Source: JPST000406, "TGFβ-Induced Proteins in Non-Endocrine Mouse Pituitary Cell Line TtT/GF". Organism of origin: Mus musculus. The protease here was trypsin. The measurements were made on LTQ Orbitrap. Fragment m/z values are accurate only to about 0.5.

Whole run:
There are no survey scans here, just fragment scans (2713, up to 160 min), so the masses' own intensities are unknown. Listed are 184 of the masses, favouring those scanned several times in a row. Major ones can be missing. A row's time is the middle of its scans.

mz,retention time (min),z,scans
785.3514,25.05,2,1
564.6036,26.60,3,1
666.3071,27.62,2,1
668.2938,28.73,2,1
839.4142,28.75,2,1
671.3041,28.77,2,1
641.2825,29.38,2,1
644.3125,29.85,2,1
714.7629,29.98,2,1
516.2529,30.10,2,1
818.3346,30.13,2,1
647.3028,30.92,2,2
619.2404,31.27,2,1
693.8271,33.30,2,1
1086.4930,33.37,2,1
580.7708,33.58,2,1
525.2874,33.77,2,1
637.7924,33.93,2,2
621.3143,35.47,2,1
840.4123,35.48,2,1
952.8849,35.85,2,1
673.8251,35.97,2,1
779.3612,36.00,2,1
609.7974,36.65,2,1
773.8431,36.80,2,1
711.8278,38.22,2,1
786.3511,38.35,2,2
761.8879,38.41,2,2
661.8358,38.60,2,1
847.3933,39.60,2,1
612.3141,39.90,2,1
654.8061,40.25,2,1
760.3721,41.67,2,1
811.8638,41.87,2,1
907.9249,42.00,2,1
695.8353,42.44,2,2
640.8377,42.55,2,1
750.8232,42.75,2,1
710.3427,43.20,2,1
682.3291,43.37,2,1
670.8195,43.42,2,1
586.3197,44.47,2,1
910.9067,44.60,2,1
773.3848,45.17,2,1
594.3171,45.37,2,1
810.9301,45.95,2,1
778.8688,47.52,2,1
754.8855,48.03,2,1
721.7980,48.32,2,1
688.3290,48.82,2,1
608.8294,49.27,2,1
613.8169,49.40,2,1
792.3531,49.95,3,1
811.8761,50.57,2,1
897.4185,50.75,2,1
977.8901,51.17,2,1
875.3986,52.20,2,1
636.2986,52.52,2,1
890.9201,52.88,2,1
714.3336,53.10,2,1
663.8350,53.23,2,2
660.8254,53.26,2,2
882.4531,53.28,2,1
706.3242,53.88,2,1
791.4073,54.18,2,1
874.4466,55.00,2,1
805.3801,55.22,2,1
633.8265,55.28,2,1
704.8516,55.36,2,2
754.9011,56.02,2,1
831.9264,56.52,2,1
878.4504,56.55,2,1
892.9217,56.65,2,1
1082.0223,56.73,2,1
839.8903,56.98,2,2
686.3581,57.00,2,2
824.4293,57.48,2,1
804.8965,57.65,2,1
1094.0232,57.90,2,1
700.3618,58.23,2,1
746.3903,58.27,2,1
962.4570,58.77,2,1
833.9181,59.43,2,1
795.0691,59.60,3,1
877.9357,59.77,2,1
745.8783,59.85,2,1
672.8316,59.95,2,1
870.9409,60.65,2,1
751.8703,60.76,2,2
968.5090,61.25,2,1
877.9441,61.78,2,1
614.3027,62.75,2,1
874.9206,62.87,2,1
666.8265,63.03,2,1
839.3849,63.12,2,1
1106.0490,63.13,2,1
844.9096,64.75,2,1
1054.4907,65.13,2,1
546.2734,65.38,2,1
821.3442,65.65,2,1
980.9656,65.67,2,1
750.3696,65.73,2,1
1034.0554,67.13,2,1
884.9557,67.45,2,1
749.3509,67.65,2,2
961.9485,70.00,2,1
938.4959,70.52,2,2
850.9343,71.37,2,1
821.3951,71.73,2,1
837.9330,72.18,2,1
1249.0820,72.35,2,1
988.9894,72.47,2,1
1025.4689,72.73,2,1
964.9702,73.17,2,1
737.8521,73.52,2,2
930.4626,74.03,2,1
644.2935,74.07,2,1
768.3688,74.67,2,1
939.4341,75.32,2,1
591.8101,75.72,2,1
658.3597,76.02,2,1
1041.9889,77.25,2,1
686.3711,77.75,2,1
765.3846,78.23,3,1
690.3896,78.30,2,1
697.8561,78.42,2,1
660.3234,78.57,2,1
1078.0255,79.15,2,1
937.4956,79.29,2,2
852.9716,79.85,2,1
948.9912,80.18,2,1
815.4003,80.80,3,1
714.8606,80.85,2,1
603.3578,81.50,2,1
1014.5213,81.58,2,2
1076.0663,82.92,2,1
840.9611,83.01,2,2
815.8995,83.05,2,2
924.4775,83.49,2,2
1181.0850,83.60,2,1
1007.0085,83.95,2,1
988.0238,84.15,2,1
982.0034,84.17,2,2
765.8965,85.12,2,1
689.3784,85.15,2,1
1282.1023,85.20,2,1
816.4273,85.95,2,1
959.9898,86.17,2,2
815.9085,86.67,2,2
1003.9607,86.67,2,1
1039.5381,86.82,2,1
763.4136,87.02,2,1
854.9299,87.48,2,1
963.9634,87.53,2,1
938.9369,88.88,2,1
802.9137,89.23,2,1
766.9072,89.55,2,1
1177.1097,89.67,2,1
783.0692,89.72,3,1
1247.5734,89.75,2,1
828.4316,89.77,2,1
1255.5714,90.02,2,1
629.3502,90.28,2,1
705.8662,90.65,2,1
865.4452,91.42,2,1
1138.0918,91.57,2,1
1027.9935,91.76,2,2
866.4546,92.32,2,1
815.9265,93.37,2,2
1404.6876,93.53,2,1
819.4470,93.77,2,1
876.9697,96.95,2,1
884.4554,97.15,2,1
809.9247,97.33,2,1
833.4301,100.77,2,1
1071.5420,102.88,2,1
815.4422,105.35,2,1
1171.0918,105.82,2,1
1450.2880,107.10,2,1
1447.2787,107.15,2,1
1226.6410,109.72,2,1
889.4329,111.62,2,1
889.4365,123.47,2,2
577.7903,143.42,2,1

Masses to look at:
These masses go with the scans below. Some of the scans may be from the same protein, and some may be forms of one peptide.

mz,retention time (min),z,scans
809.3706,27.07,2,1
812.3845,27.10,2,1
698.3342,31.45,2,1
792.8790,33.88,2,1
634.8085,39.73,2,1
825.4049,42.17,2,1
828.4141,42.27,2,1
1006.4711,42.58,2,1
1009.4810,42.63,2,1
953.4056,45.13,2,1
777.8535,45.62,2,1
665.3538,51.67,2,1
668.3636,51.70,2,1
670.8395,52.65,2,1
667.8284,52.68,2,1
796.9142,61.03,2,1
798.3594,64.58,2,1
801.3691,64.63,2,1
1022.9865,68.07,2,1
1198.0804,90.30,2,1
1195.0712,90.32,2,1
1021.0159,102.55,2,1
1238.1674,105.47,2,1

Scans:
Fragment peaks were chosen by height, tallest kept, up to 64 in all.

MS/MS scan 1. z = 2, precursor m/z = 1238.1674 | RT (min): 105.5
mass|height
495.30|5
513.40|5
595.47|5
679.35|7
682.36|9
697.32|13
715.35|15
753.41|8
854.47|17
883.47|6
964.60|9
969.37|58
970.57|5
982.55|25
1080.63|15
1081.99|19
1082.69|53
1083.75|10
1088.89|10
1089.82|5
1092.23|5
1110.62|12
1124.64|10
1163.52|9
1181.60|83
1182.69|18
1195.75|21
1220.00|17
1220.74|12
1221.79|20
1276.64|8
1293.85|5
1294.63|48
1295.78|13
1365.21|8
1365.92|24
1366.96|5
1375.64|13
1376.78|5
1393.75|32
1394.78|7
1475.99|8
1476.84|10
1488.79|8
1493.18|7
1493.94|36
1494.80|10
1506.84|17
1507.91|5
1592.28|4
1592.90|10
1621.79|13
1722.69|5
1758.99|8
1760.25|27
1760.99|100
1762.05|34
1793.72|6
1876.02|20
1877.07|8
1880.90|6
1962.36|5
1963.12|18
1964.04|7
Top hit: GVAALTSDPAVQAIVLDTASDVLDK[Label:13C(6)]
Confidence in the match: 99%
Other possibilities: n/a
Source protein: Talin-1 (Tln1, P26039)
Fragment assignments: 495.30 b6-H2O+; 513.40 b6+; 595.47 y5+; 682.36 y6+; 697.32 b8-H2O+; 715.35 b8+; 753.41 y7+; 854.47 y8+; 883.47 b10+; 964.60 b11-H2O+; 969.37 y9+; 970.57 y9+ 13C; 982.55 b11+; 1082.69 y10+; 1083.75 y10+ 13C; 1110.62 b12+; 1124.64 y22++; 1163.52 b13-H2O+; 1181.60 y11+ or b13+; 1276.64 b14-H2O+ or y12-H2O+; 1294.63 y12+; 1295.78 y12+ 13C; 1393.75 b15+; 1394.78 b15+ 13C; 1476.84 y14-NH3+; 1488.79 b16-H2O+; 1493.94 y14+; 1494.80 y14+ 13C; 1506.84 b16+; 1507.91 b16+ 13C; 1592.90 y15+; 1621.79 b17+; 1760.99 y17+; 1762.05 y17+ 13C; 1876.02 y18+; 1877.07 y18+ 13C; 1880.90 b20+; 1963.12 y19+; 1964.04 y19+ 13C

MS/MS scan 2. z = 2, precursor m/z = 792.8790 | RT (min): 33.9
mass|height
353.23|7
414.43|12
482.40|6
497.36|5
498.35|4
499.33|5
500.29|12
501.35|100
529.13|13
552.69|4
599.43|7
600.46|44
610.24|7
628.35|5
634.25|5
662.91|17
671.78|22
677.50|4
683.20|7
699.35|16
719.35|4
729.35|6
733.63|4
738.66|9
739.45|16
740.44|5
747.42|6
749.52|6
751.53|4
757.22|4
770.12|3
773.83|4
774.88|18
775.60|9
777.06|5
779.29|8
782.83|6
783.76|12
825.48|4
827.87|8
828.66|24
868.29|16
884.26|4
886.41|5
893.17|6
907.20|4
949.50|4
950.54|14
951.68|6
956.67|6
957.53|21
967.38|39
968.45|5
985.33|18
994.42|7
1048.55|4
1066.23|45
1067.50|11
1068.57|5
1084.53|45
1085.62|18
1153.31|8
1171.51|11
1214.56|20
Top hit: ELQEQEEVVSC[Carbamidomethyl]TK[Label:13C(6)]
Confidence in the match: 99%
Other possibilities: n/a
Source protein: Early endosome antigen 1 (Eea1, Q8BL66)
Fragment assignments: 353.23 b3-H2O+; 414.43 y3+; 482.40 b4-H2O+; 500.29 b4+; 501.35 y4+; 600.46 y5+; 610.24 b5-H2O+; 628.35 b5+; 662.91 y11-H2O++; 671.78 y11++; 699.35 y6+; 729.35 a6+; 739.45 b6-H2O+; 783.76 precursor-H2O++; 828.66 y7+; 868.29 b7-H2O+; 886.41 b7+; 957.53 y8+; 967.38 b8-H2O+; 985.33 b8+; 1067.50 b9-NH3+ or y9-H2O+; 1084.53 b9+; 1171.51 b10+; 1214.56 y10+

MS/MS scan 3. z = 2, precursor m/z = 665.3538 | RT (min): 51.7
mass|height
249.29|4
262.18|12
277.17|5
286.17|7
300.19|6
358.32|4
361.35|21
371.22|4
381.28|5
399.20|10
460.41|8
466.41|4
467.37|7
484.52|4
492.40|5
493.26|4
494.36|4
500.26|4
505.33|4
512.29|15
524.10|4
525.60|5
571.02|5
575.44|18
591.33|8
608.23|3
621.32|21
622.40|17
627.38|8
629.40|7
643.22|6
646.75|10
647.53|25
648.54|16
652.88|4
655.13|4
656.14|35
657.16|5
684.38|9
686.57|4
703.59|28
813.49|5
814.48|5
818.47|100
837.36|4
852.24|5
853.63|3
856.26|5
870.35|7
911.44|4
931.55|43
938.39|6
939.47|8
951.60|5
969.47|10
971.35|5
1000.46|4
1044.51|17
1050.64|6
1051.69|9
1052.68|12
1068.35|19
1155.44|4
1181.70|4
Top hit: VGELLDQDVVSR
Confidence in the match: 99%
Other possibilities: n/a
Source protein: ADP-ribosylhydrolase ARH3 (Adprs, Q8CG72)
Fragment assignments: 262.18 y2+; 286.17 b3+; 361.35 y3+; 371.22 a4+; 381.28 b4-H2O+; 399.20 b4+; 460.41 y4+; 466.41 y8++; 494.36 b5-H2O+; 512.29 b5+; 575.44 y5+; 627.38 b6+; 656.14 precursor-H2O++; 703.59 y6+; 818.47 y7+; 870.35 b8+; 931.55 y8+; 951.60 b9-H2O+; 969.47 b9+; 1044.51 y9+; 1050.64 b10-H2O+; 1051.69 b10-NH3+

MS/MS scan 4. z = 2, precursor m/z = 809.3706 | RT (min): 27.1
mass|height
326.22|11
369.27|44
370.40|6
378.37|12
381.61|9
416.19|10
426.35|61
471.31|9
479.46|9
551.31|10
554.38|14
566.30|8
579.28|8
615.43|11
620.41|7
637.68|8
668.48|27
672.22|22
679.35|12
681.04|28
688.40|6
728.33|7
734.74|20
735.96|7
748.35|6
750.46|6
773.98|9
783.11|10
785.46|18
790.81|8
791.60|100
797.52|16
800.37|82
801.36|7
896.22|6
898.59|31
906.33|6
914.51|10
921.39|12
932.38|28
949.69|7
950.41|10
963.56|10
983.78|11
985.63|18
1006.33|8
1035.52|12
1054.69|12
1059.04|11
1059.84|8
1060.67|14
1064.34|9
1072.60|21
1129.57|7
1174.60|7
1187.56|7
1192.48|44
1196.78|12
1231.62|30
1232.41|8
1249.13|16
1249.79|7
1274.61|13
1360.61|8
Top hit: ELTSDSSTENQGPPR
Confidence in the match: 99%
Other possibilities: n/a
Source protein: CTTNBP2 N-terminal-like protein (Cttnbp2nl, Q99LJ0)
Fragment assignments: 326.22 b3-H2O+; 369.27 y3+; 370.40 y3+ 13C; 426.35 y4+; 554.38 y5+; 615.43 b6-H2O+; 668.48 y6+; 688.40 y13++; 797.52 y7+; 800.37 precursor-H2O++; 898.59 y8+; 932.38 b9-H2O+; 950.41 b9+; 985.63 y9+; 1072.60 y10+; 1174.60 b11-H2O+; 1187.56 y11+; 1192.48 b11+; 1231.62 b12-H2O+; 1249.79 b12+; 1274.61 y12+

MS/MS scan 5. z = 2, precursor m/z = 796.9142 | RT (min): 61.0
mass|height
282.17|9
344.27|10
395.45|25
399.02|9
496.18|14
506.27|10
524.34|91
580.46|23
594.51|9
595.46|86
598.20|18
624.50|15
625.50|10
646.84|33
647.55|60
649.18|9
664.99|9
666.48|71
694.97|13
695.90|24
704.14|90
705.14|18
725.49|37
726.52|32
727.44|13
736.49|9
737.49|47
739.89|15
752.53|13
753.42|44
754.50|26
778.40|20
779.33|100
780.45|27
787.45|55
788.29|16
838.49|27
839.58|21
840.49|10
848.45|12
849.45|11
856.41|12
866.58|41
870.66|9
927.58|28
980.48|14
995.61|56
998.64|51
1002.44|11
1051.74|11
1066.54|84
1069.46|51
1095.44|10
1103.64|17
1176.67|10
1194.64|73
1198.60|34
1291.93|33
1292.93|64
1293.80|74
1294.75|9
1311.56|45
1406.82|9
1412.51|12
Top hit: EAVVQAEEAAAEITR[Label:13C(6)]
Confidence in the match: 99%
Other possibilities: n/a
Source protein: Nucleolar protein 56 (Nop56, Q9D6Z1)
Fragment assignments: 282.17 b3-H2O+ or y2+; 395.45 y3+; 524.34 y4+; 580.46 b6-H2O+; 595.46 y5+; 598.20 y11++ or b6+; 647.55 y12++; 666.48 y6+; 727.44 b7+; 737.49 y7+; 787.45 precursor-H2O++; 838.49 b8-H2O+; 856.41 b8+; 866.58 y8+; 927.58 b9+; 980.48 b10-H2O+; 995.61 y9+; 998.64 b10+; 1066.54 y10+; 1069.46 b11+; 1176.67 y11-H2O+; 1194.64 y11+; 1198.60 b12+; 1293.80 y12+; 1294.75 y12+ 13C

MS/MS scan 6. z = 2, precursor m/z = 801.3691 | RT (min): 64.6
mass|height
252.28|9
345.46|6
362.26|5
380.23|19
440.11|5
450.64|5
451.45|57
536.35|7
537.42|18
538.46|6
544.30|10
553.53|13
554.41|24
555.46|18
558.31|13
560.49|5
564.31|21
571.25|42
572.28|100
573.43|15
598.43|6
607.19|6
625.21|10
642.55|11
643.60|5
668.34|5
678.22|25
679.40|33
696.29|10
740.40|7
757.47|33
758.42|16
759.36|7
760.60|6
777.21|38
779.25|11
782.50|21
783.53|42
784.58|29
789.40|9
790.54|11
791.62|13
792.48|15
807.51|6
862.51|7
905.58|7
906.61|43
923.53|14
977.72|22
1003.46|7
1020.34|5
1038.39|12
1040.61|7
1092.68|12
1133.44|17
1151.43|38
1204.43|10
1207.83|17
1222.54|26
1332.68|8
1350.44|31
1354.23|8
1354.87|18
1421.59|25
Top hit: SC[Carbamidomethyl]FDDAVQDIAQAR[Label:13C(6)]
Confidence in the match: 99%
Other possibilities: n/a
Source protein: Kelch domain-containing protein 4 (Klhdc4, Q921I2)
Fragment assignments: 252.28 y2+; 362.26 y3-H2O+; 380.23 y3+; 451.45 y4+; 564.31 y5+; 607.19 b5-H2O+; 625.21 b5+; 668.34 a6+; 678.22 b6-H2O+; 679.40 y6+; 696.29 b6+; 777.21 b7-H2O+; 789.40 y7-H2O+; 792.48 precursor-H2O++; 807.51 y7+; 906.61 y8+; 923.53 b8+; 977.72 y9+; 1020.34 b9-H2O+; 1038.39 b9+; 1092.68 y10+; 1133.44 b10-H2O+; 1151.43 b10+; 1204.43 b11-H2O+; 1207.83 y11+; 1222.54 b11+; 1332.68 b12-H2O+; 1350.44 b12+; 1354.87 y12+; 1421.59 b13+

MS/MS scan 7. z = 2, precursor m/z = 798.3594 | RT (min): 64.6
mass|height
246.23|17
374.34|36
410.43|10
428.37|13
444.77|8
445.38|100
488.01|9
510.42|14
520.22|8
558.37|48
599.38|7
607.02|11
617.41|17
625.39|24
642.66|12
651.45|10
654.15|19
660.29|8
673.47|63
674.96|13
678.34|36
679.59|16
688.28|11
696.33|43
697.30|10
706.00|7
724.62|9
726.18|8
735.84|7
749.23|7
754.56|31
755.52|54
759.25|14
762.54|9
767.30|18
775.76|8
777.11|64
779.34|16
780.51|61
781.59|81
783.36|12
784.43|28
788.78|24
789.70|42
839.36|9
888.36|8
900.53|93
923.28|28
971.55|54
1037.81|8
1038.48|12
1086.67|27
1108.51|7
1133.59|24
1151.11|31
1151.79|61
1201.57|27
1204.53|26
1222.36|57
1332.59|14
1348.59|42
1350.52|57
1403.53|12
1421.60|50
Compared with scan 6, the neutral mass is about 6.02 Da lighter. Recurring here: scan 6's b5+, b6+, b8+, b9+, b11+, b12+ and b13+. Moved by the same mass: scan 6's y2+ to 246.23, y3+ to 374.34, y4+ to 445.38, y5+ to 558.37, y6+ to 673.47.
Top hit: SC[Carbamidomethyl]FDDAVQDIAQAR
Confidence in the match: 99%
Other possibilities: n/a
Source protein: Kelch domain-containing protein 4 (Klhdc4, Q921I2)
Fragment assignments: 246.23 y2+; 374.34 y3+; 428.37 y4-NH3+; 445.38 y4+; 510.42 b4+; 558.37 y5+; 607.02 b5-H2O+; 625.39 b5+; 673.47 y6+; 674.96 y12++; 678.34 b6-H2O+; 696.33 b6+; 697.30 b6+ 13C; 767.30 a7+; 783.36 y7-H2O+; 784.43 y7-NH3+; 789.70 precursor-H2O++; 900.53 y8+; 923.28 b8+; 971.55 y9+; 1038.48 b9+; 1086.67 y10+; 1133.59 b10-H2O+; 1201.57 y11+; 1204.53 b11-H2O+; 1222.36 b11+; 1332.59 b12-H2O+; 1348.59 y12+; 1350.52 b12+; 1403.53 b13-H2O+; 1421.60 b13+

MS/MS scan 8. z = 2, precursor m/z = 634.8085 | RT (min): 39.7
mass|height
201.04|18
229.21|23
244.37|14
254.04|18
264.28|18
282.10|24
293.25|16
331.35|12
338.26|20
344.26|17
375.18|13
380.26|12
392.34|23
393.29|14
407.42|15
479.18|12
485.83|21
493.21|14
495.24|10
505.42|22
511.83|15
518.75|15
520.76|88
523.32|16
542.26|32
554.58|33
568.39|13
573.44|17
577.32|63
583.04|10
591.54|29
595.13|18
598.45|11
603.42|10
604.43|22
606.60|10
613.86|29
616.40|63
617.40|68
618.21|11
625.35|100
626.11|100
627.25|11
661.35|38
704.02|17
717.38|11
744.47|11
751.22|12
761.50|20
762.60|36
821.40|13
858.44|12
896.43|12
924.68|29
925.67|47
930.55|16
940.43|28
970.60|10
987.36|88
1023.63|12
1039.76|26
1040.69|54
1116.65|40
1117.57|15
Top hit: DLDYTHLEEK[Label:13C(6)]
Confidence in the match: 99%
Other possibilities: n/a
Source protein: Early endosome antigen 1 (Eea1, Q8BL66)
Fragment assignments: 229.21 b2+; 264.28 y2-H2O+; 282.10 y2+; 331.35 y5++; 344.26 b3+; 520.76 y8++; 577.32 y9++; 625.35 precursor-H2O++; 661.35 y5+; 744.47 y6-H2O+; 762.60 y6+; 858.44 b7+; 925.67 y7+; 987.36 b8+; 1023.63 y8-NH3+; 1040.69 y8+; 1116.65 b9+; 1117.57 b9+ 13C

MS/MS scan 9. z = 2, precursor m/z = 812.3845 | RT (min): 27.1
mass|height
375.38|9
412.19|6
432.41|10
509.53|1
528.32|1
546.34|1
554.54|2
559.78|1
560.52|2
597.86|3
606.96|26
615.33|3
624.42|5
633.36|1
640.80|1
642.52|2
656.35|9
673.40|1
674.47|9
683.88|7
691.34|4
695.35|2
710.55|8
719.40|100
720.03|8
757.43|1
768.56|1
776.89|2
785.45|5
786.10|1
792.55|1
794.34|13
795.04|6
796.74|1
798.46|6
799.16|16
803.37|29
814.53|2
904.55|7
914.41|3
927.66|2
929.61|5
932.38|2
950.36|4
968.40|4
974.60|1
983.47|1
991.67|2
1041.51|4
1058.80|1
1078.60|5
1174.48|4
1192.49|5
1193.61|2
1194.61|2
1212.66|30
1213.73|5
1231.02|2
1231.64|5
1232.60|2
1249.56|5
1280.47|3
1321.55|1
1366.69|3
Compared with scan 4, the neutral mass is about 6.03 Da heavier. Recurring here: that scan's b9+, b11+ and b12+. Moved by the same mass: scan 4's y3+ to 375.38, y4+ to 432.41, y6+ to 674.47, y8+ to 904.55, y9+ to 991.67.
Top hit: ELTSDSSTENQGPPR[Label:13C(6)]
Confidence in the match: 99%
Other possibilities: n/a
Source protein: CTTNBP2 N-terminal-like protein (Cttnbp2nl, Q99LJ0)
Fragment assignments: 375.38 y3+; 432.41 y4+; 615.33 b6-H2O+; 656.35 y6-H2O+; 674.47 y6+; 691.34 y13++; 785.45 y7-H2O+; 904.55 y8+; 932.38 b9-H2O+; 950.36 b9+; 991.67 y9+; 1078.60 y10+; 1174.48 b11-H2O+; 1192.49 b11+; 1231.64 b12-H2O+; 1249.56 b12+

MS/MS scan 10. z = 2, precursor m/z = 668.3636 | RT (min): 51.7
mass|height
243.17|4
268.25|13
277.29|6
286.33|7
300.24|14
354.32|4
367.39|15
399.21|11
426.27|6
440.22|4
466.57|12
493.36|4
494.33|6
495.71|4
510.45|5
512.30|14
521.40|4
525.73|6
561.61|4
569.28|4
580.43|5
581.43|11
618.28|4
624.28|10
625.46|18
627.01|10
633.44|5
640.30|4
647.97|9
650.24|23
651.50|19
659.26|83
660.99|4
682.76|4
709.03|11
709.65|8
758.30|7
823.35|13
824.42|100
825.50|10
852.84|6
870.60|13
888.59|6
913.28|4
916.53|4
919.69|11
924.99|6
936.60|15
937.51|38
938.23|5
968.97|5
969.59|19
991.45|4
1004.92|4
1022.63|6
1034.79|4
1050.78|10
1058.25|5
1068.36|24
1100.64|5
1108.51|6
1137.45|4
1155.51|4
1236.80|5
Compared with scan 3, the neutral mass is about 6.02 Da heavier. Recurring here: scan 3's b3+, b4+, b5+, b8+ and b9+. Shifted by that mass: scan 3's y2+ to 268.25, y3+ to 367.39, y4+ to 466.57, y5+ to 581.43, y7+ to 824.42.
Top hit: VGELLDQDVVSR[Label:13C(6)]
Confidence in the match: 99%
Other possibilities: n/a
Source protein: ADP-ribosylhydrolase ARH3 (Adprs, Q8CG72)
Fragment assignments: 268.25 y2+; 286.33 b3+; 367.39 y3+; 399.21 b4+; 466.57 y4+; 494.33 b5-H2O+; 512.30 b5+; 581.43 y5+; 659.26 precursor-H2O++; 824.42 y7+; 825.50 y7+ 13C; 870.60 b8+; 937.51 y8+; 969.59 b9+; 1050.78 y9+ or b10-H2O+; 1068.36 b10+; 1155.51 b11+; 1236.80 y11+

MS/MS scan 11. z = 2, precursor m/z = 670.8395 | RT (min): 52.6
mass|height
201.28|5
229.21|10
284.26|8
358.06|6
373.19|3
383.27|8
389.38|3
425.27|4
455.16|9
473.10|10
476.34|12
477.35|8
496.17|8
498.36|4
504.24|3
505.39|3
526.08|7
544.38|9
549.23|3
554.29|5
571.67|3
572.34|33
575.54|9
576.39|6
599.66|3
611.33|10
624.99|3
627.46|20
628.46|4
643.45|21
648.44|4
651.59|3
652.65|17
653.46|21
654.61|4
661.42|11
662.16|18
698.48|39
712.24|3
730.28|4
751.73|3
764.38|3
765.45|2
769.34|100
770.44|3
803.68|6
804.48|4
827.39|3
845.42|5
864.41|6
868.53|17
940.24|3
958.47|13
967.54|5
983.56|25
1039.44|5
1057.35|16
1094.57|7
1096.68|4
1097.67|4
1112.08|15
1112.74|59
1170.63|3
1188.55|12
Top hit: VEEDVASDLVMK[Label:13C(6)]
Confidence in the match: 99%
Other possibilities: n/a
Source protein: UDP-glucose:glycoprotein glucosyltransferase 1 (Uggt1, Q6P5E4)
Fragment assignments: 201.28 a2+; 229.21 b2+; 284.26 y2+; 358.06 b3+; 383.27 y3+; 455.16 b4-H2O+; 473.10 b4+; 496.17 y4+; 544.38 a5+; 554.29 b5-H2O+; 572.34 b5+; 611.33 y5+; 643.45 b6+; 662.16 precursor-H2O++; 698.48 y6+; 712.24 b7-H2O+; 730.28 b7+; 769.34 y7+; 770.44 y7+ 13C; 827.39 b8-H2O+; 845.42 b8+; 868.53 y8+; 958.47 b9+; 983.56 y9+; 1039.44 b10-H2O+; 1057.35 b10+; 1094.57 y10-H2O+; 1112.74 y10+; 1170.63 b11-H2O+; 1188.55 b11+

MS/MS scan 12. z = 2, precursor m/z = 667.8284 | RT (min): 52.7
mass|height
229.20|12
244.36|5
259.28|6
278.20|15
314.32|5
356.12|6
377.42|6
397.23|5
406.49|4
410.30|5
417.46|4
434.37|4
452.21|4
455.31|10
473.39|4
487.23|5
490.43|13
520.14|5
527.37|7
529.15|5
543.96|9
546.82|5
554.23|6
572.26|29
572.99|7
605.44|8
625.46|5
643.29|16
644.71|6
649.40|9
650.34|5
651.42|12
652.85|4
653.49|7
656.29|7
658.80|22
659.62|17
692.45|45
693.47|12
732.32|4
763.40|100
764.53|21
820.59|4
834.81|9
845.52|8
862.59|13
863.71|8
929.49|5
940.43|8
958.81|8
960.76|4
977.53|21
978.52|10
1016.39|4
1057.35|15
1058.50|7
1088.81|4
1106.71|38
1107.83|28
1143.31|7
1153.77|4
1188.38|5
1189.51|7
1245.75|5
Relative to scan 11, this peptide measures about 6.02 Da lighter. Recurring here: that scan's b2+, b5+, b6+, b8+ and b10+. Moved by the same mass: scan 11's y2+ to 278.20, y3+ to 377.42, y4+ to 490.43, y5+ to 605.44, y6+ to 692.45.
Top hit: VEEDVASDLVMK
Confidence in the match: 99%
Other possibilities: n/a
Source protein: UDP-glucose:glycoprotein glucosyltransferase 1 (Uggt1, Q6P5E4)
Fragment assignments: 229.20 b2+; 278.20 y2+; 377.42 y3+; 455.31 b4-H2O+; 490.43 y4+; 554.23 b5-H2O+; 572.26 b5+; 605.44 y5+; 625.46 b6-H2O+; 643.29 b6+; 658.80 precursor-H2O++; 692.45 y6+; 693.47 y6+ 13C; 763.40 y7+; 764.53 y7+ 13C; 845.52 b8+; 862.59 y8+; 863.71 y8+ 13C; 940.43 b9-H2O+; 977.53 y9+; 978.52 y9+ 13C; 1057.35 b10+; 1058.50 b10+ 13C; 1106.71 y10+; 1107.83 y10+ 13C

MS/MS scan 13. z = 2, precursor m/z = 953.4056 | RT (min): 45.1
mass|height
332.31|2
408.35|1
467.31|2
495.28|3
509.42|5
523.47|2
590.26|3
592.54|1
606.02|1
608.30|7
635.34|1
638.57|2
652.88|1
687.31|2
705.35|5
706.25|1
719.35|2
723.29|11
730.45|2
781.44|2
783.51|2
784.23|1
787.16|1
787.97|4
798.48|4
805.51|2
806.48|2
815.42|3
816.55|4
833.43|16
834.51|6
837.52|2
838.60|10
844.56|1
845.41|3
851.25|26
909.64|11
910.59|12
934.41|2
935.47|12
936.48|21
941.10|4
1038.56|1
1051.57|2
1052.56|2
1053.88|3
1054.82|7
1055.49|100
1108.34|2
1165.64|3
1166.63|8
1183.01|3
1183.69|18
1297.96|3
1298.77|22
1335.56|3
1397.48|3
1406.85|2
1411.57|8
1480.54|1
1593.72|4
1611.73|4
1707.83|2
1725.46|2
Top hit: TDDYLDQPC[Carbamidomethyl]C[Carbamidomethyl]ETINR[Label:13C(6)]
Confidence in the match: 99%
Other possibilities: n/a
Source protein: Rab GDP dissociation inhibitor beta (Gdi2, Q61598)
Fragment assignments: 408.35 y3+; 467.31 a4+; 495.28 b4+; 509.42 y4+; 590.26 b5-H2O+; 608.30 b5+; 638.57 y5+; 705.35 b6-H2O+; 706.25 b6-H2O+ 13C; 723.29 b6+; 787.97 y12++; 798.48 y6+; 833.43 b7-H2O+; 834.51 b7-H2O+ 13C; 845.41 y13++; 851.25 b7+; 1055.49 y8+; 1165.64 y9-H2O+; 1166.63 y9-NH3+; 1183.69 y9+; 1298.77 y10+; 1397.48 b11+; 1411.57 y11+; 1593.72 b13-H2O+; 1611.73 b13+

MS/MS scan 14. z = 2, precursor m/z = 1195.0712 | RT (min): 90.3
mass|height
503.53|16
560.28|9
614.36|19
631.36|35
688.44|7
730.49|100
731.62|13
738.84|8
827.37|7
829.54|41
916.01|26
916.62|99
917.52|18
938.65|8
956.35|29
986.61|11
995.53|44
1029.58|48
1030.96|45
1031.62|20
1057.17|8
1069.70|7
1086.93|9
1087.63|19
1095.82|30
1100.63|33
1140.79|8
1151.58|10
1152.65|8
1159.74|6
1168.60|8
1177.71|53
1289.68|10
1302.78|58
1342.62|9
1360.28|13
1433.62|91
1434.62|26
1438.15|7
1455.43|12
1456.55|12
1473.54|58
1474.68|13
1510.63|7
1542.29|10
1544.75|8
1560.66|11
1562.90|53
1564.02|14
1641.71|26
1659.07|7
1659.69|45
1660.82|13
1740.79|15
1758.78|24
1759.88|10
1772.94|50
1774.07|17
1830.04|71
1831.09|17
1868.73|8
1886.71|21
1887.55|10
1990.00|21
Top hit: AQEAC[Carbamidomethyl]GPLEMDSALSVVQNLEK
Confidence in the match: 99%
Other possibilities: n/a
Source protein: Talin-1 (Tln1, P26039)
Fragment assignments: 503.53 y4+; 560.28 b5+; 614.36 y5-NH3+; 631.36 y5+; 730.49 y6+; 731.62 y6+ 13C; 827.37 b8+; 829.54 y7+; 916.62 y8+; 917.52 y8+ 13C; 938.65 b9-H2O+; 956.35 b9+; 986.61 y18-H2O++; 995.53 y18++; 1029.58 y9+; 1030.96 y19++; 1087.63 b10+; 1095.82 y20++; 1100.63 y10+; 1159.74 y21++; 1289.68 b12+; 1302.78 y12+; 1342.62 b13-H2O+; 1433.62 y13+; 1434.62 y13+ 13C; 1456.55 b14-NH3+; 1473.54 b14+; 1474.68 b14+ 13C; 1544.75 y14-H2O+; 1560.66 b15+; 1562.90 y14+; 1564.02 y14+ 13C; 1641.71 b16-H2O+; 1659.07 y15-NH3+; 1659.69 b16+; 1660.82 b16+ 13C; 1740.79 b17-H2O+; 1758.78 b17+; 1759.88 b17+ 13C; 1772.94 y16+; 1774.07 y16+ 13C; 1830.04 y17+; 1831.09 y17+ 13C; 1868.73 b18-H2O+; 1886.71 b18+; 1887.55 b18+ 13C; 1990.00 y18+

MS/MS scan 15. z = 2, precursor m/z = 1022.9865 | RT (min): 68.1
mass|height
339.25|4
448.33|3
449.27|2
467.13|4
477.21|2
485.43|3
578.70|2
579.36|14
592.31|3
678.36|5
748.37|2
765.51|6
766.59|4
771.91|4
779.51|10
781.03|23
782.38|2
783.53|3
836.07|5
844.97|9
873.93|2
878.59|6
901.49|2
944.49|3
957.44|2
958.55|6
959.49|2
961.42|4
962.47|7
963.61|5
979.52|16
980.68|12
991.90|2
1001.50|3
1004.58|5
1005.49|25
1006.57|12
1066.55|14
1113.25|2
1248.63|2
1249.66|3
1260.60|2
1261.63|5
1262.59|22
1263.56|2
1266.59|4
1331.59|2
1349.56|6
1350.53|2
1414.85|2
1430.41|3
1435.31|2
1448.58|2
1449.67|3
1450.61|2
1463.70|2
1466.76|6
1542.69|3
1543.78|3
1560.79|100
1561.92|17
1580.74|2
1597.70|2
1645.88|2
Top hit: ENLQPNSPVGMVTVMDADK
Confidence in the match: 99%
Other possibilities: n/a
Source protein: Protocadherin 7 (Pcdh7, A0A0A6YY83)
Fragment assignments: 339.25 b3-H2O+; 448.33 y4+; 467.13 b4-H2O+; 485.43 b4+; 579.36 y5+; 765.51 b7-H2O+; 766.59 b7-H2O+ 13C; 771.91 y15-H2O++; 779.51 y7+; 781.03 y15++; 783.53 b7+; 844.97 y16++; 878.59 y8+; 901.49 y17++; 958.55 y18++; 961.42 b9-H2O+; 962.47 b9-NH3+; 963.61 b9-NH3+ 13C; 979.52 b9+; 980.68 b9+ 13C; 1066.55 y10+; 1248.63 b12-H2O+; 1249.66 b12-NH3+; 1262.59 y12+; 1263.56 y12+ 13C; 1266.59 b12+; 1449.67 b14-NH3+; 1450.61 b14-NH3+ 13C; 1463.70 y14+; 1466.76 b14+; 1542.69 y15-H2O+; 1543.78 y15-NH3+; 1560.79 y15+; 1561.92 y15+ 13C; 1580.74 b15-NH3+; 1597.70 b15+

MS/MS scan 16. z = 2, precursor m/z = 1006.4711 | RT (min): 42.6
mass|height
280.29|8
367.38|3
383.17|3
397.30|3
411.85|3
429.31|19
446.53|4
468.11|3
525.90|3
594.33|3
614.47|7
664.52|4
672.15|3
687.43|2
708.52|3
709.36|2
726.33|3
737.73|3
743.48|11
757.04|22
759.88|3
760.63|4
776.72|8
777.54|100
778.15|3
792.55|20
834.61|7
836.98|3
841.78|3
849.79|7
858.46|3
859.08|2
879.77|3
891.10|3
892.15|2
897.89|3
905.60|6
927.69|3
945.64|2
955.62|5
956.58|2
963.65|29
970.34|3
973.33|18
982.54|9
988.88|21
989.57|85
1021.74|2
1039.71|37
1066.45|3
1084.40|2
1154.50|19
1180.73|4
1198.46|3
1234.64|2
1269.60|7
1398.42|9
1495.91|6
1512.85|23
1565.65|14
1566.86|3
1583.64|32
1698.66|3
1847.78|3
Top hit: LAEDAPNFDGPAAEGQPGQK
Confidence in the match: 99%
Other possibilities: n/a
Source protein: Eukaryotic translation initiation factor 4 gamma 2 (Eif4g2, G3XA17)
Fragment assignments: 429.31 y4+ or b4+; 614.47 y6+; 708.52 y14++; 726.33 y7-NH3+; 743.48 y7+; 757.04 y15++; 792.55 y16++; 858.46 b8+; 945.64 a9+; 955.62 b9-H2O+; 973.33 b9+; 982.54 y10+; 1039.71 y11+; 1154.50 y12+; 1180.73 b12-H2O+; 1198.46 b12+; 1269.60 b13+; 1398.42 b14+; 1512.85 y15+; 1565.65 b16-H2O+; 1583.64 y16+; 1698.66 y17+; 1847.78 b19-H2O+

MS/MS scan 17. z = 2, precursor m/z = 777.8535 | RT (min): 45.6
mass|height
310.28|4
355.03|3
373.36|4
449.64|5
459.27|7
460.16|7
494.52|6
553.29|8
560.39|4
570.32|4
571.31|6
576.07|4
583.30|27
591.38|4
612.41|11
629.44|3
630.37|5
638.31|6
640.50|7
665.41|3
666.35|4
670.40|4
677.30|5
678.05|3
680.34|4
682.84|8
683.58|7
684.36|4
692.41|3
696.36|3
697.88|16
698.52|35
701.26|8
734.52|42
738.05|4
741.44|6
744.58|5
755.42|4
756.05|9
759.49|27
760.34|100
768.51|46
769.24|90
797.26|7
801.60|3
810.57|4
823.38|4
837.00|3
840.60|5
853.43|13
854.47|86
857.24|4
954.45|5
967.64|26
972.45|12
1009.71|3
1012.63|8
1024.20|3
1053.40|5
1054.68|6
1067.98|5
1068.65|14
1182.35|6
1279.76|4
Top hit: C[Carbamidomethyl]PDNTLGVDC[Carbamidomethyl]IER[Label:13C(6)]
Confidence in the match: 99%
Other possibilities: n/a
Source protein: Nidogen-1 (Nid1, P10493)
Fragment assignments: 310.28 y2+; 355.03 b3-H2O+; 459.27 a4+; 560.39 a5+; 570.32 b5-H2O+; 571.31 b5-NH3+; 583.30 y4+; 680.34 y5-H2O+; 697.88 y12++; 698.52 y5+; 701.26 b6+; 741.44 b7-NH3+; 769.24 precursor-H2O++; 854.47 y7+; 954.45 b9-H2O+; 967.64 y8+; 972.45 b9+; 1068.65 y9+; 1279.76 y11-H2O+

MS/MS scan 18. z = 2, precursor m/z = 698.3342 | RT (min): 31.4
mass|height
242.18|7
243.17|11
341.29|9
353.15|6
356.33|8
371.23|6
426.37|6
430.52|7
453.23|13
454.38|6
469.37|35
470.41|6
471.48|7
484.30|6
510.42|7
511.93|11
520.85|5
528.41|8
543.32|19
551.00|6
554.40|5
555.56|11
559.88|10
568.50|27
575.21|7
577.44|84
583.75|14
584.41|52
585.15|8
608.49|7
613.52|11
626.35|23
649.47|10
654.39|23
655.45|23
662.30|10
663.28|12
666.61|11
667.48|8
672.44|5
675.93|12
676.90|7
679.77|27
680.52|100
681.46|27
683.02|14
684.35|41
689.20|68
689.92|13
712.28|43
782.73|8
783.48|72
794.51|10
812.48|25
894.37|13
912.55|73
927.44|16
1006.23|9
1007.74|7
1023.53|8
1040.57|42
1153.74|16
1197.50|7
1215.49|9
Top hit: LELQEAQDQC[Carbamidomethyl]R[Label:13C(6)]
Confidence in the match: 99%
Other possibilities: n/a
Source protein: CAP-Gly domain-containing linker protein 2 (Clip2, Q9Z0H8)
Fragment assignments: 243.17 b2+; 341.29 y2+; 356.33 b3+; 469.37 y3+; 470.41 y3+ 13C; 484.30 b4+; 520.85 y8++; 568.50 y9-H2O++; 577.44 y9++; 584.41 y4+; 613.52 b5+; 684.35 b6+; 689.20 precursor-H2O++; 712.28 y5+; 783.48 y6+; 794.51 b7-H2O+; 812.48 b7+; 912.55 y7+; 927.44 b8+; 1023.53 y8-NH3+; 1040.57 y8+; 1153.74 y9+; 1197.50 b10-H2O+

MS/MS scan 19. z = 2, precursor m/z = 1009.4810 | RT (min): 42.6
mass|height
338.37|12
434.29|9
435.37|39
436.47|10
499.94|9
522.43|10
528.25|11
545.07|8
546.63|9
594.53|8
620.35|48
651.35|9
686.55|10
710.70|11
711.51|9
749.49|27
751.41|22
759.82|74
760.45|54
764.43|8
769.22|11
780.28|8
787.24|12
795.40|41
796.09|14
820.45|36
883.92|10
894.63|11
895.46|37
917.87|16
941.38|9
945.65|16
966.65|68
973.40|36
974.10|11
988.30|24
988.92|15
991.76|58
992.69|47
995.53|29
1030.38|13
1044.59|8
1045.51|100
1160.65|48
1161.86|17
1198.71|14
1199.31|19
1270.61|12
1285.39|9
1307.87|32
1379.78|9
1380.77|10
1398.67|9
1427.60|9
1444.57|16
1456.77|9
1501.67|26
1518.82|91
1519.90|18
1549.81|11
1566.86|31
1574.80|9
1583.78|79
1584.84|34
Relative to scan 16, the neutral mass is about 6.02 Da heavier. The peaks in common include that scan's b9+, b12+ and b14+. Moved by the same mass: scan 16's y6+ to 620.35, y7+ to 749.49, y11+ to 1045.51, y12+ to 1160.65, y15+ to 1518.82.
Top hit: LAEDAPNFDGPAAEGQPGQK[Label:13C(6)]
Confidence in the match: 99%
Other possibilities: n/a
Source protein: Eukaryotic translation initiation factor 4 gamma 2 (Eif4g2, G3XA17)
Fragment assignments: 338.37 y3+; 435.37 y4+; 436.47 y4+ 13C; 620.35 y6+; 749.49 y7+; 759.82 y15++; 795.40 y16++; 820.45 y8+; 945.65 a9+; 973.40 b9+; 1030.38 b10+; 1045.51 y11+; 1160.65 y12+; 1198.71 b12+; 1307.87 y13+; 1380.77 b14-H2O+; 1398.67 b14+; 1518.82 y15+; 1519.90 y15+ 13C; 1583.78 b16+; 1584.84 b16+ 13C

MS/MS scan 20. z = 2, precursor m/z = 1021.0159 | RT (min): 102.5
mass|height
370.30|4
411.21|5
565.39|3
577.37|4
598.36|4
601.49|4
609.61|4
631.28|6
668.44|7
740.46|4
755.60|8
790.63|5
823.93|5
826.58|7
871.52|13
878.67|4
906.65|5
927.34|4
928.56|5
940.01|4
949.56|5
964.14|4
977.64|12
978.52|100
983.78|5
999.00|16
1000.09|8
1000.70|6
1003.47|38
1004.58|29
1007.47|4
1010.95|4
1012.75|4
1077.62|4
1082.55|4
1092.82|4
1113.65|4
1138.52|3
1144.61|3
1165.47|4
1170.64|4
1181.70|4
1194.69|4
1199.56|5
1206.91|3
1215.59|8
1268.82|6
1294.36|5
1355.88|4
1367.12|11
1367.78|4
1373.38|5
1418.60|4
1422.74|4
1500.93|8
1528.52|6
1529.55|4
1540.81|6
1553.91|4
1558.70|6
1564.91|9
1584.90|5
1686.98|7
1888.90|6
Top hit: EWLLAEETAATASAIEAMK[Label:13C(6)]
Confidence in the match: 90%
Other possibilities: n/a
Source protein: TRIO and F-actin-binding protein (Triobp, Q99KW3)
Fragment assignments: 411.21 b3-H2O+; 668.44 y6+; 755.60 y7+; 826.58 y8+; 871.52 b7+; 1170.64 y12+; 1215.59 b11+; 1268.82 b12-H2O+; 1355.88 b13-H2O+; 1686.98 b16+; 1888.90 b18+

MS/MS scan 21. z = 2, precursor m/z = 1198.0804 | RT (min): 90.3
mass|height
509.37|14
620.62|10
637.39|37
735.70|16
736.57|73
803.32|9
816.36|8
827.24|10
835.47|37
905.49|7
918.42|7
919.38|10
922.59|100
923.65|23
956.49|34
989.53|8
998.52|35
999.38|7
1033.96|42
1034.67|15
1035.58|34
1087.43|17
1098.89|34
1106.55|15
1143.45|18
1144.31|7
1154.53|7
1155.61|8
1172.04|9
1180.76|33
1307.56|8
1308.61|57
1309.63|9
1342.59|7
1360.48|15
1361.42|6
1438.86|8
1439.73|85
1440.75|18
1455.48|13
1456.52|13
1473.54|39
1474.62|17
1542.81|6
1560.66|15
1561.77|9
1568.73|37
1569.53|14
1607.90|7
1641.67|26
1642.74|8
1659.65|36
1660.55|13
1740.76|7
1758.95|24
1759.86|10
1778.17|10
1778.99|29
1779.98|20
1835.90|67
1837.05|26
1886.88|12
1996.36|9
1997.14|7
Relative to scan 14, the neutral mass is about 6.02 Da heavier. Recurring here: that scan's b8+, b9+, b10+, b14+, b15+, b16+, b17+ and b18+. Shifted by that mass: that scan's y4+ to 509.37, y5+ to 637.39, y6+ to 736.57, y7+ to 835.47, y8+ to 922.59.
Top hit: AQEAC[Carbamidomethyl]GPLEMDSALSVVQNLEK[Label:13C(6)]
Confidence in the match: 99%
Other possibilities: n/a
Source protein: Talin-1 (Tln1, P26039)
Fragment assignments: 509.37 y4+; 637.39 y5+; 736.57 y6+; 827.24 b8+; 835.47 y7+; 905.49 y8-NH3+; 918.42 y17++; 922.59 y8+; 923.65 y8+ 13C; 956.49 b9+; 989.53 y18-H2O++; 998.52 y18++; 1033.96 y19++; 1035.58 y9+; 1087.43 b10+; 1098.89 y20++; 1106.55 y10+; 1308.61 y12+; 1309.63 y12+ 13C; 1342.59 b13-H2O+; 1360.48 b13+; 1361.42 b13+ 13C; 1439.73 y13+; 1440.75 y13+ 13C; 1455.48 b14-H2O+; 1456.52 b14-NH3+; 1473.54 b14+; 1474.62 b14+ 13C; 1542.81 b15-H2O+; 1560.66 b15+; 1561.77 b15+ 13C; 1568.73 y14+; 1569.53 y14+ 13C; 1641.67 b16-H2O+; 1659.65 b16+; 1660.55 b16+ 13C; 1740.76 b17-H2O+; 1758.95 b17+; 1759.86 b17+ 13C; 1778.99 y16+; 1779.98 y16+ 13C; 1835.90 y17+; 1837.05 y17+ 13C; 1886.88 b18+

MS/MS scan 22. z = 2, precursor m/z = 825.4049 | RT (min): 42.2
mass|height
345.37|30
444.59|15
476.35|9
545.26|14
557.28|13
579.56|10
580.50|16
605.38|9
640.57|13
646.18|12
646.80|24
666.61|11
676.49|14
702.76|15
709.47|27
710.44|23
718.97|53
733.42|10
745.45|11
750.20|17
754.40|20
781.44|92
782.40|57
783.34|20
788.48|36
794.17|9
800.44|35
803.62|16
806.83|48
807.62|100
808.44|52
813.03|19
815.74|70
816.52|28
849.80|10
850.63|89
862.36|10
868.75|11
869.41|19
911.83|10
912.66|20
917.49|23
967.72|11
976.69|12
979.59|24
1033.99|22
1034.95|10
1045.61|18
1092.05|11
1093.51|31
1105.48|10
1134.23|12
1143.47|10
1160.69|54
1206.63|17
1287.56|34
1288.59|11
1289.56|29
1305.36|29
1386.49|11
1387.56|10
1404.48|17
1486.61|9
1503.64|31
Top hit: AAAFEDQENETVVVK
Confidence in the match: 99%
Other possibilities: n/a
Source protein: Talin-1 (Tln1, P26039)
Fragment assignments: 345.37 y3+; 545.26 y5+; 605.38 b6+; 718.97 y12++; 733.42 b7+; 754.40 y13++; 788.48 y7+; 862.36 b8+; 917.49 y8+; 1045.61 y9+; 1105.48 b10+; 1143.47 y10-NH3+; 1160.69 y10+; 1206.63 b11+; 1287.56 b12-H2O+; 1288.59 b12-H2O+ 13C; 1289.56 y11+; 1305.36 b12+; 1386.49 b13-H2O+; 1404.48 b13+; 1486.61 b14-NH3+; 1503.64 b14+

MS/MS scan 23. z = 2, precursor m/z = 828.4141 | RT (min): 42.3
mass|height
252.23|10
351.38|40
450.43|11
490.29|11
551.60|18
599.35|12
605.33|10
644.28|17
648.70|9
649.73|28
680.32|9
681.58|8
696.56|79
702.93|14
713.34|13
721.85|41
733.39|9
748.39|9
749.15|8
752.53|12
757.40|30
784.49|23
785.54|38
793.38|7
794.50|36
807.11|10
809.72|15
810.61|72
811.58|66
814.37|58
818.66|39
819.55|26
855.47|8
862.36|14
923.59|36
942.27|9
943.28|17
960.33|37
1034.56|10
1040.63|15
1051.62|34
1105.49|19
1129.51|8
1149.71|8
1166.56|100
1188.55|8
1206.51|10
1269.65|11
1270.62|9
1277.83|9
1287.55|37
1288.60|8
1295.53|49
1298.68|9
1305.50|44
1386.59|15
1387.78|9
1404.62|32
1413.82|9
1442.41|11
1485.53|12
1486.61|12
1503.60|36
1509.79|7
Against scan 22, the neutral mass is about 6.02 Da heavier. Recurring here: that scan's b6+, b7+, b8+, b10+, b11+, b12+, b13+ and b14+. Shifted by that mass: scan 22's y3+ to 351.38, y5+ to 551.60, y7+ to 794.50, y8+ to 923.59, y9+ to 1051.62.
Top hit: AAAFEDQENETVVVK[Label:13C(6)]
Confidence in the match: 99%
Other possibilities: n/a
Source protein: Talin-1 (Tln1, P26039)
Fragment assignments: 252.23 y2+; 351.38 y3+; 450.43 y4+; 490.29 b5+; 551.60 y5+; 605.33 b6+; 648.70 y11++; 680.32 y6+; 721.85 y12++; 733.39 b7+; 757.40 y13++; 793.38 y14++; 794.50 y7+; 862.36 b8+; 923.59 y8+; 1034.56 y9-NH3+; 1051.62 y9+; 1105.49 b10+; 1166.56 y10+; 1188.55 b11-H2O+; 1206.51 b11+; 1287.55 b12-H2O+; 1295.53 y11+; 1305.50 b12+; 1386.59 b13-H2O+; 1387.78 b13-H2O+ 13C; 1404.62 b13+; 1486.61 b14-NH3+; 1503.60 b14+

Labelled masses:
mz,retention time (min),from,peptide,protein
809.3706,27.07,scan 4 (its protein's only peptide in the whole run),ELTSDSSTENQGPPR,Cttnbp2nl (rests on one peptide)
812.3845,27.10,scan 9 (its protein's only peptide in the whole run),ELTSDSSTENQGPPR[Label:13C(6)],Cttnbp2nl (rests on one peptide)
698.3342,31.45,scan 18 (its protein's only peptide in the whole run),LELQEAQDQC[Carbamidomethyl]R[Label:13C(6)],Clip2 (rests on one peptide)
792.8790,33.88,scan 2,ELQEQEEVVSC[Carbamidomethyl]TK[Label:13C(6)],Eea1
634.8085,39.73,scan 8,DLDYTHLEEK[Label:13C(6)],Eea1
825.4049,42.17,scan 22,AAAFEDQENETVVVK,Tln1
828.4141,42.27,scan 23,AAAFEDQENETVVVK[Label:13C(6)],Tln1
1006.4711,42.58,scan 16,LAEDAPNFDGPAAEGQPGQK,Eif4g2
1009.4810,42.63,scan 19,LAEDAPNFDGPAAEGQPGQK[Label:13C(6)],Eif4g2
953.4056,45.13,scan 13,TDDYLDQPC[Carbamidomethyl]C[Carbamidomethyl]ETINR[Label:13C(6)],Gdi2
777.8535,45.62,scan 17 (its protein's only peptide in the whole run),C[Carbamidomethyl]PDNTLGVDC[Carbamidomethyl]IER[Label:13C(6)],Nid1 (rests on one peptide)
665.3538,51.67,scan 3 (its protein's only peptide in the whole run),VGELLDQDVVSR,Adprs (rests on one peptide)
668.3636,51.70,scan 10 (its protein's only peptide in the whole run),VGELLDQDVVSR[Label:13C(6)],Adprs (rests on one peptide)
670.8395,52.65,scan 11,VEEDVASDLVMK[Label:13C(6)],Uggt1
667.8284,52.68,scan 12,VEEDVASDLVMK,Uggt1
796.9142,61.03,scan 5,EAVVQAEEAAAEITR[Label:13C(6)],Nop56
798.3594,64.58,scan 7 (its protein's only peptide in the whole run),SC[Carbamidomethyl]FDDAVQDIAQAR,Klhdc4 (rests on one peptide)
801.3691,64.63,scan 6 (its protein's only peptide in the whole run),SC[Carbamidomethyl]FDDAVQDIAQAR[Label:13C(6)],Klhdc4 (rests on one peptide)
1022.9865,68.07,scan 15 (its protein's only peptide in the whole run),ENLQPNSPVGMVTVMDADK,Pcdh7 (rests on one peptide)
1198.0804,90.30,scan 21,AQEAC[Carbamidomethyl]GPLEMDSALSVVQNLEK[Label:13C(6)],Tln1
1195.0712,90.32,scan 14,AQEAC[Carbamidomethyl]GPLEMDSALSVVQNLEK,Tln1
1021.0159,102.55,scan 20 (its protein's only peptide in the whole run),EWLLAEETAATASAIEAMK[Label:13C(6)],Triobp (rests on one peptide)
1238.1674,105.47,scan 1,GVAALTSDPAVQAIVLDTASDVLDK[Label:13C(6)],Tln1

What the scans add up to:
- Scans 1, 14, 21, 22 and 23: 3 peptides of Talin-1 (Tln1, P26039). These scans cover residues 1041-1062, 1137-1161 and 2477-2491 of its 2541 residues.
- Scans 2 and 8: 2 peptides of Early endosome antigen 1 (Eea1, Q8BL66). These scans cover residues 315-324 and 773-785 of its 1411 residues.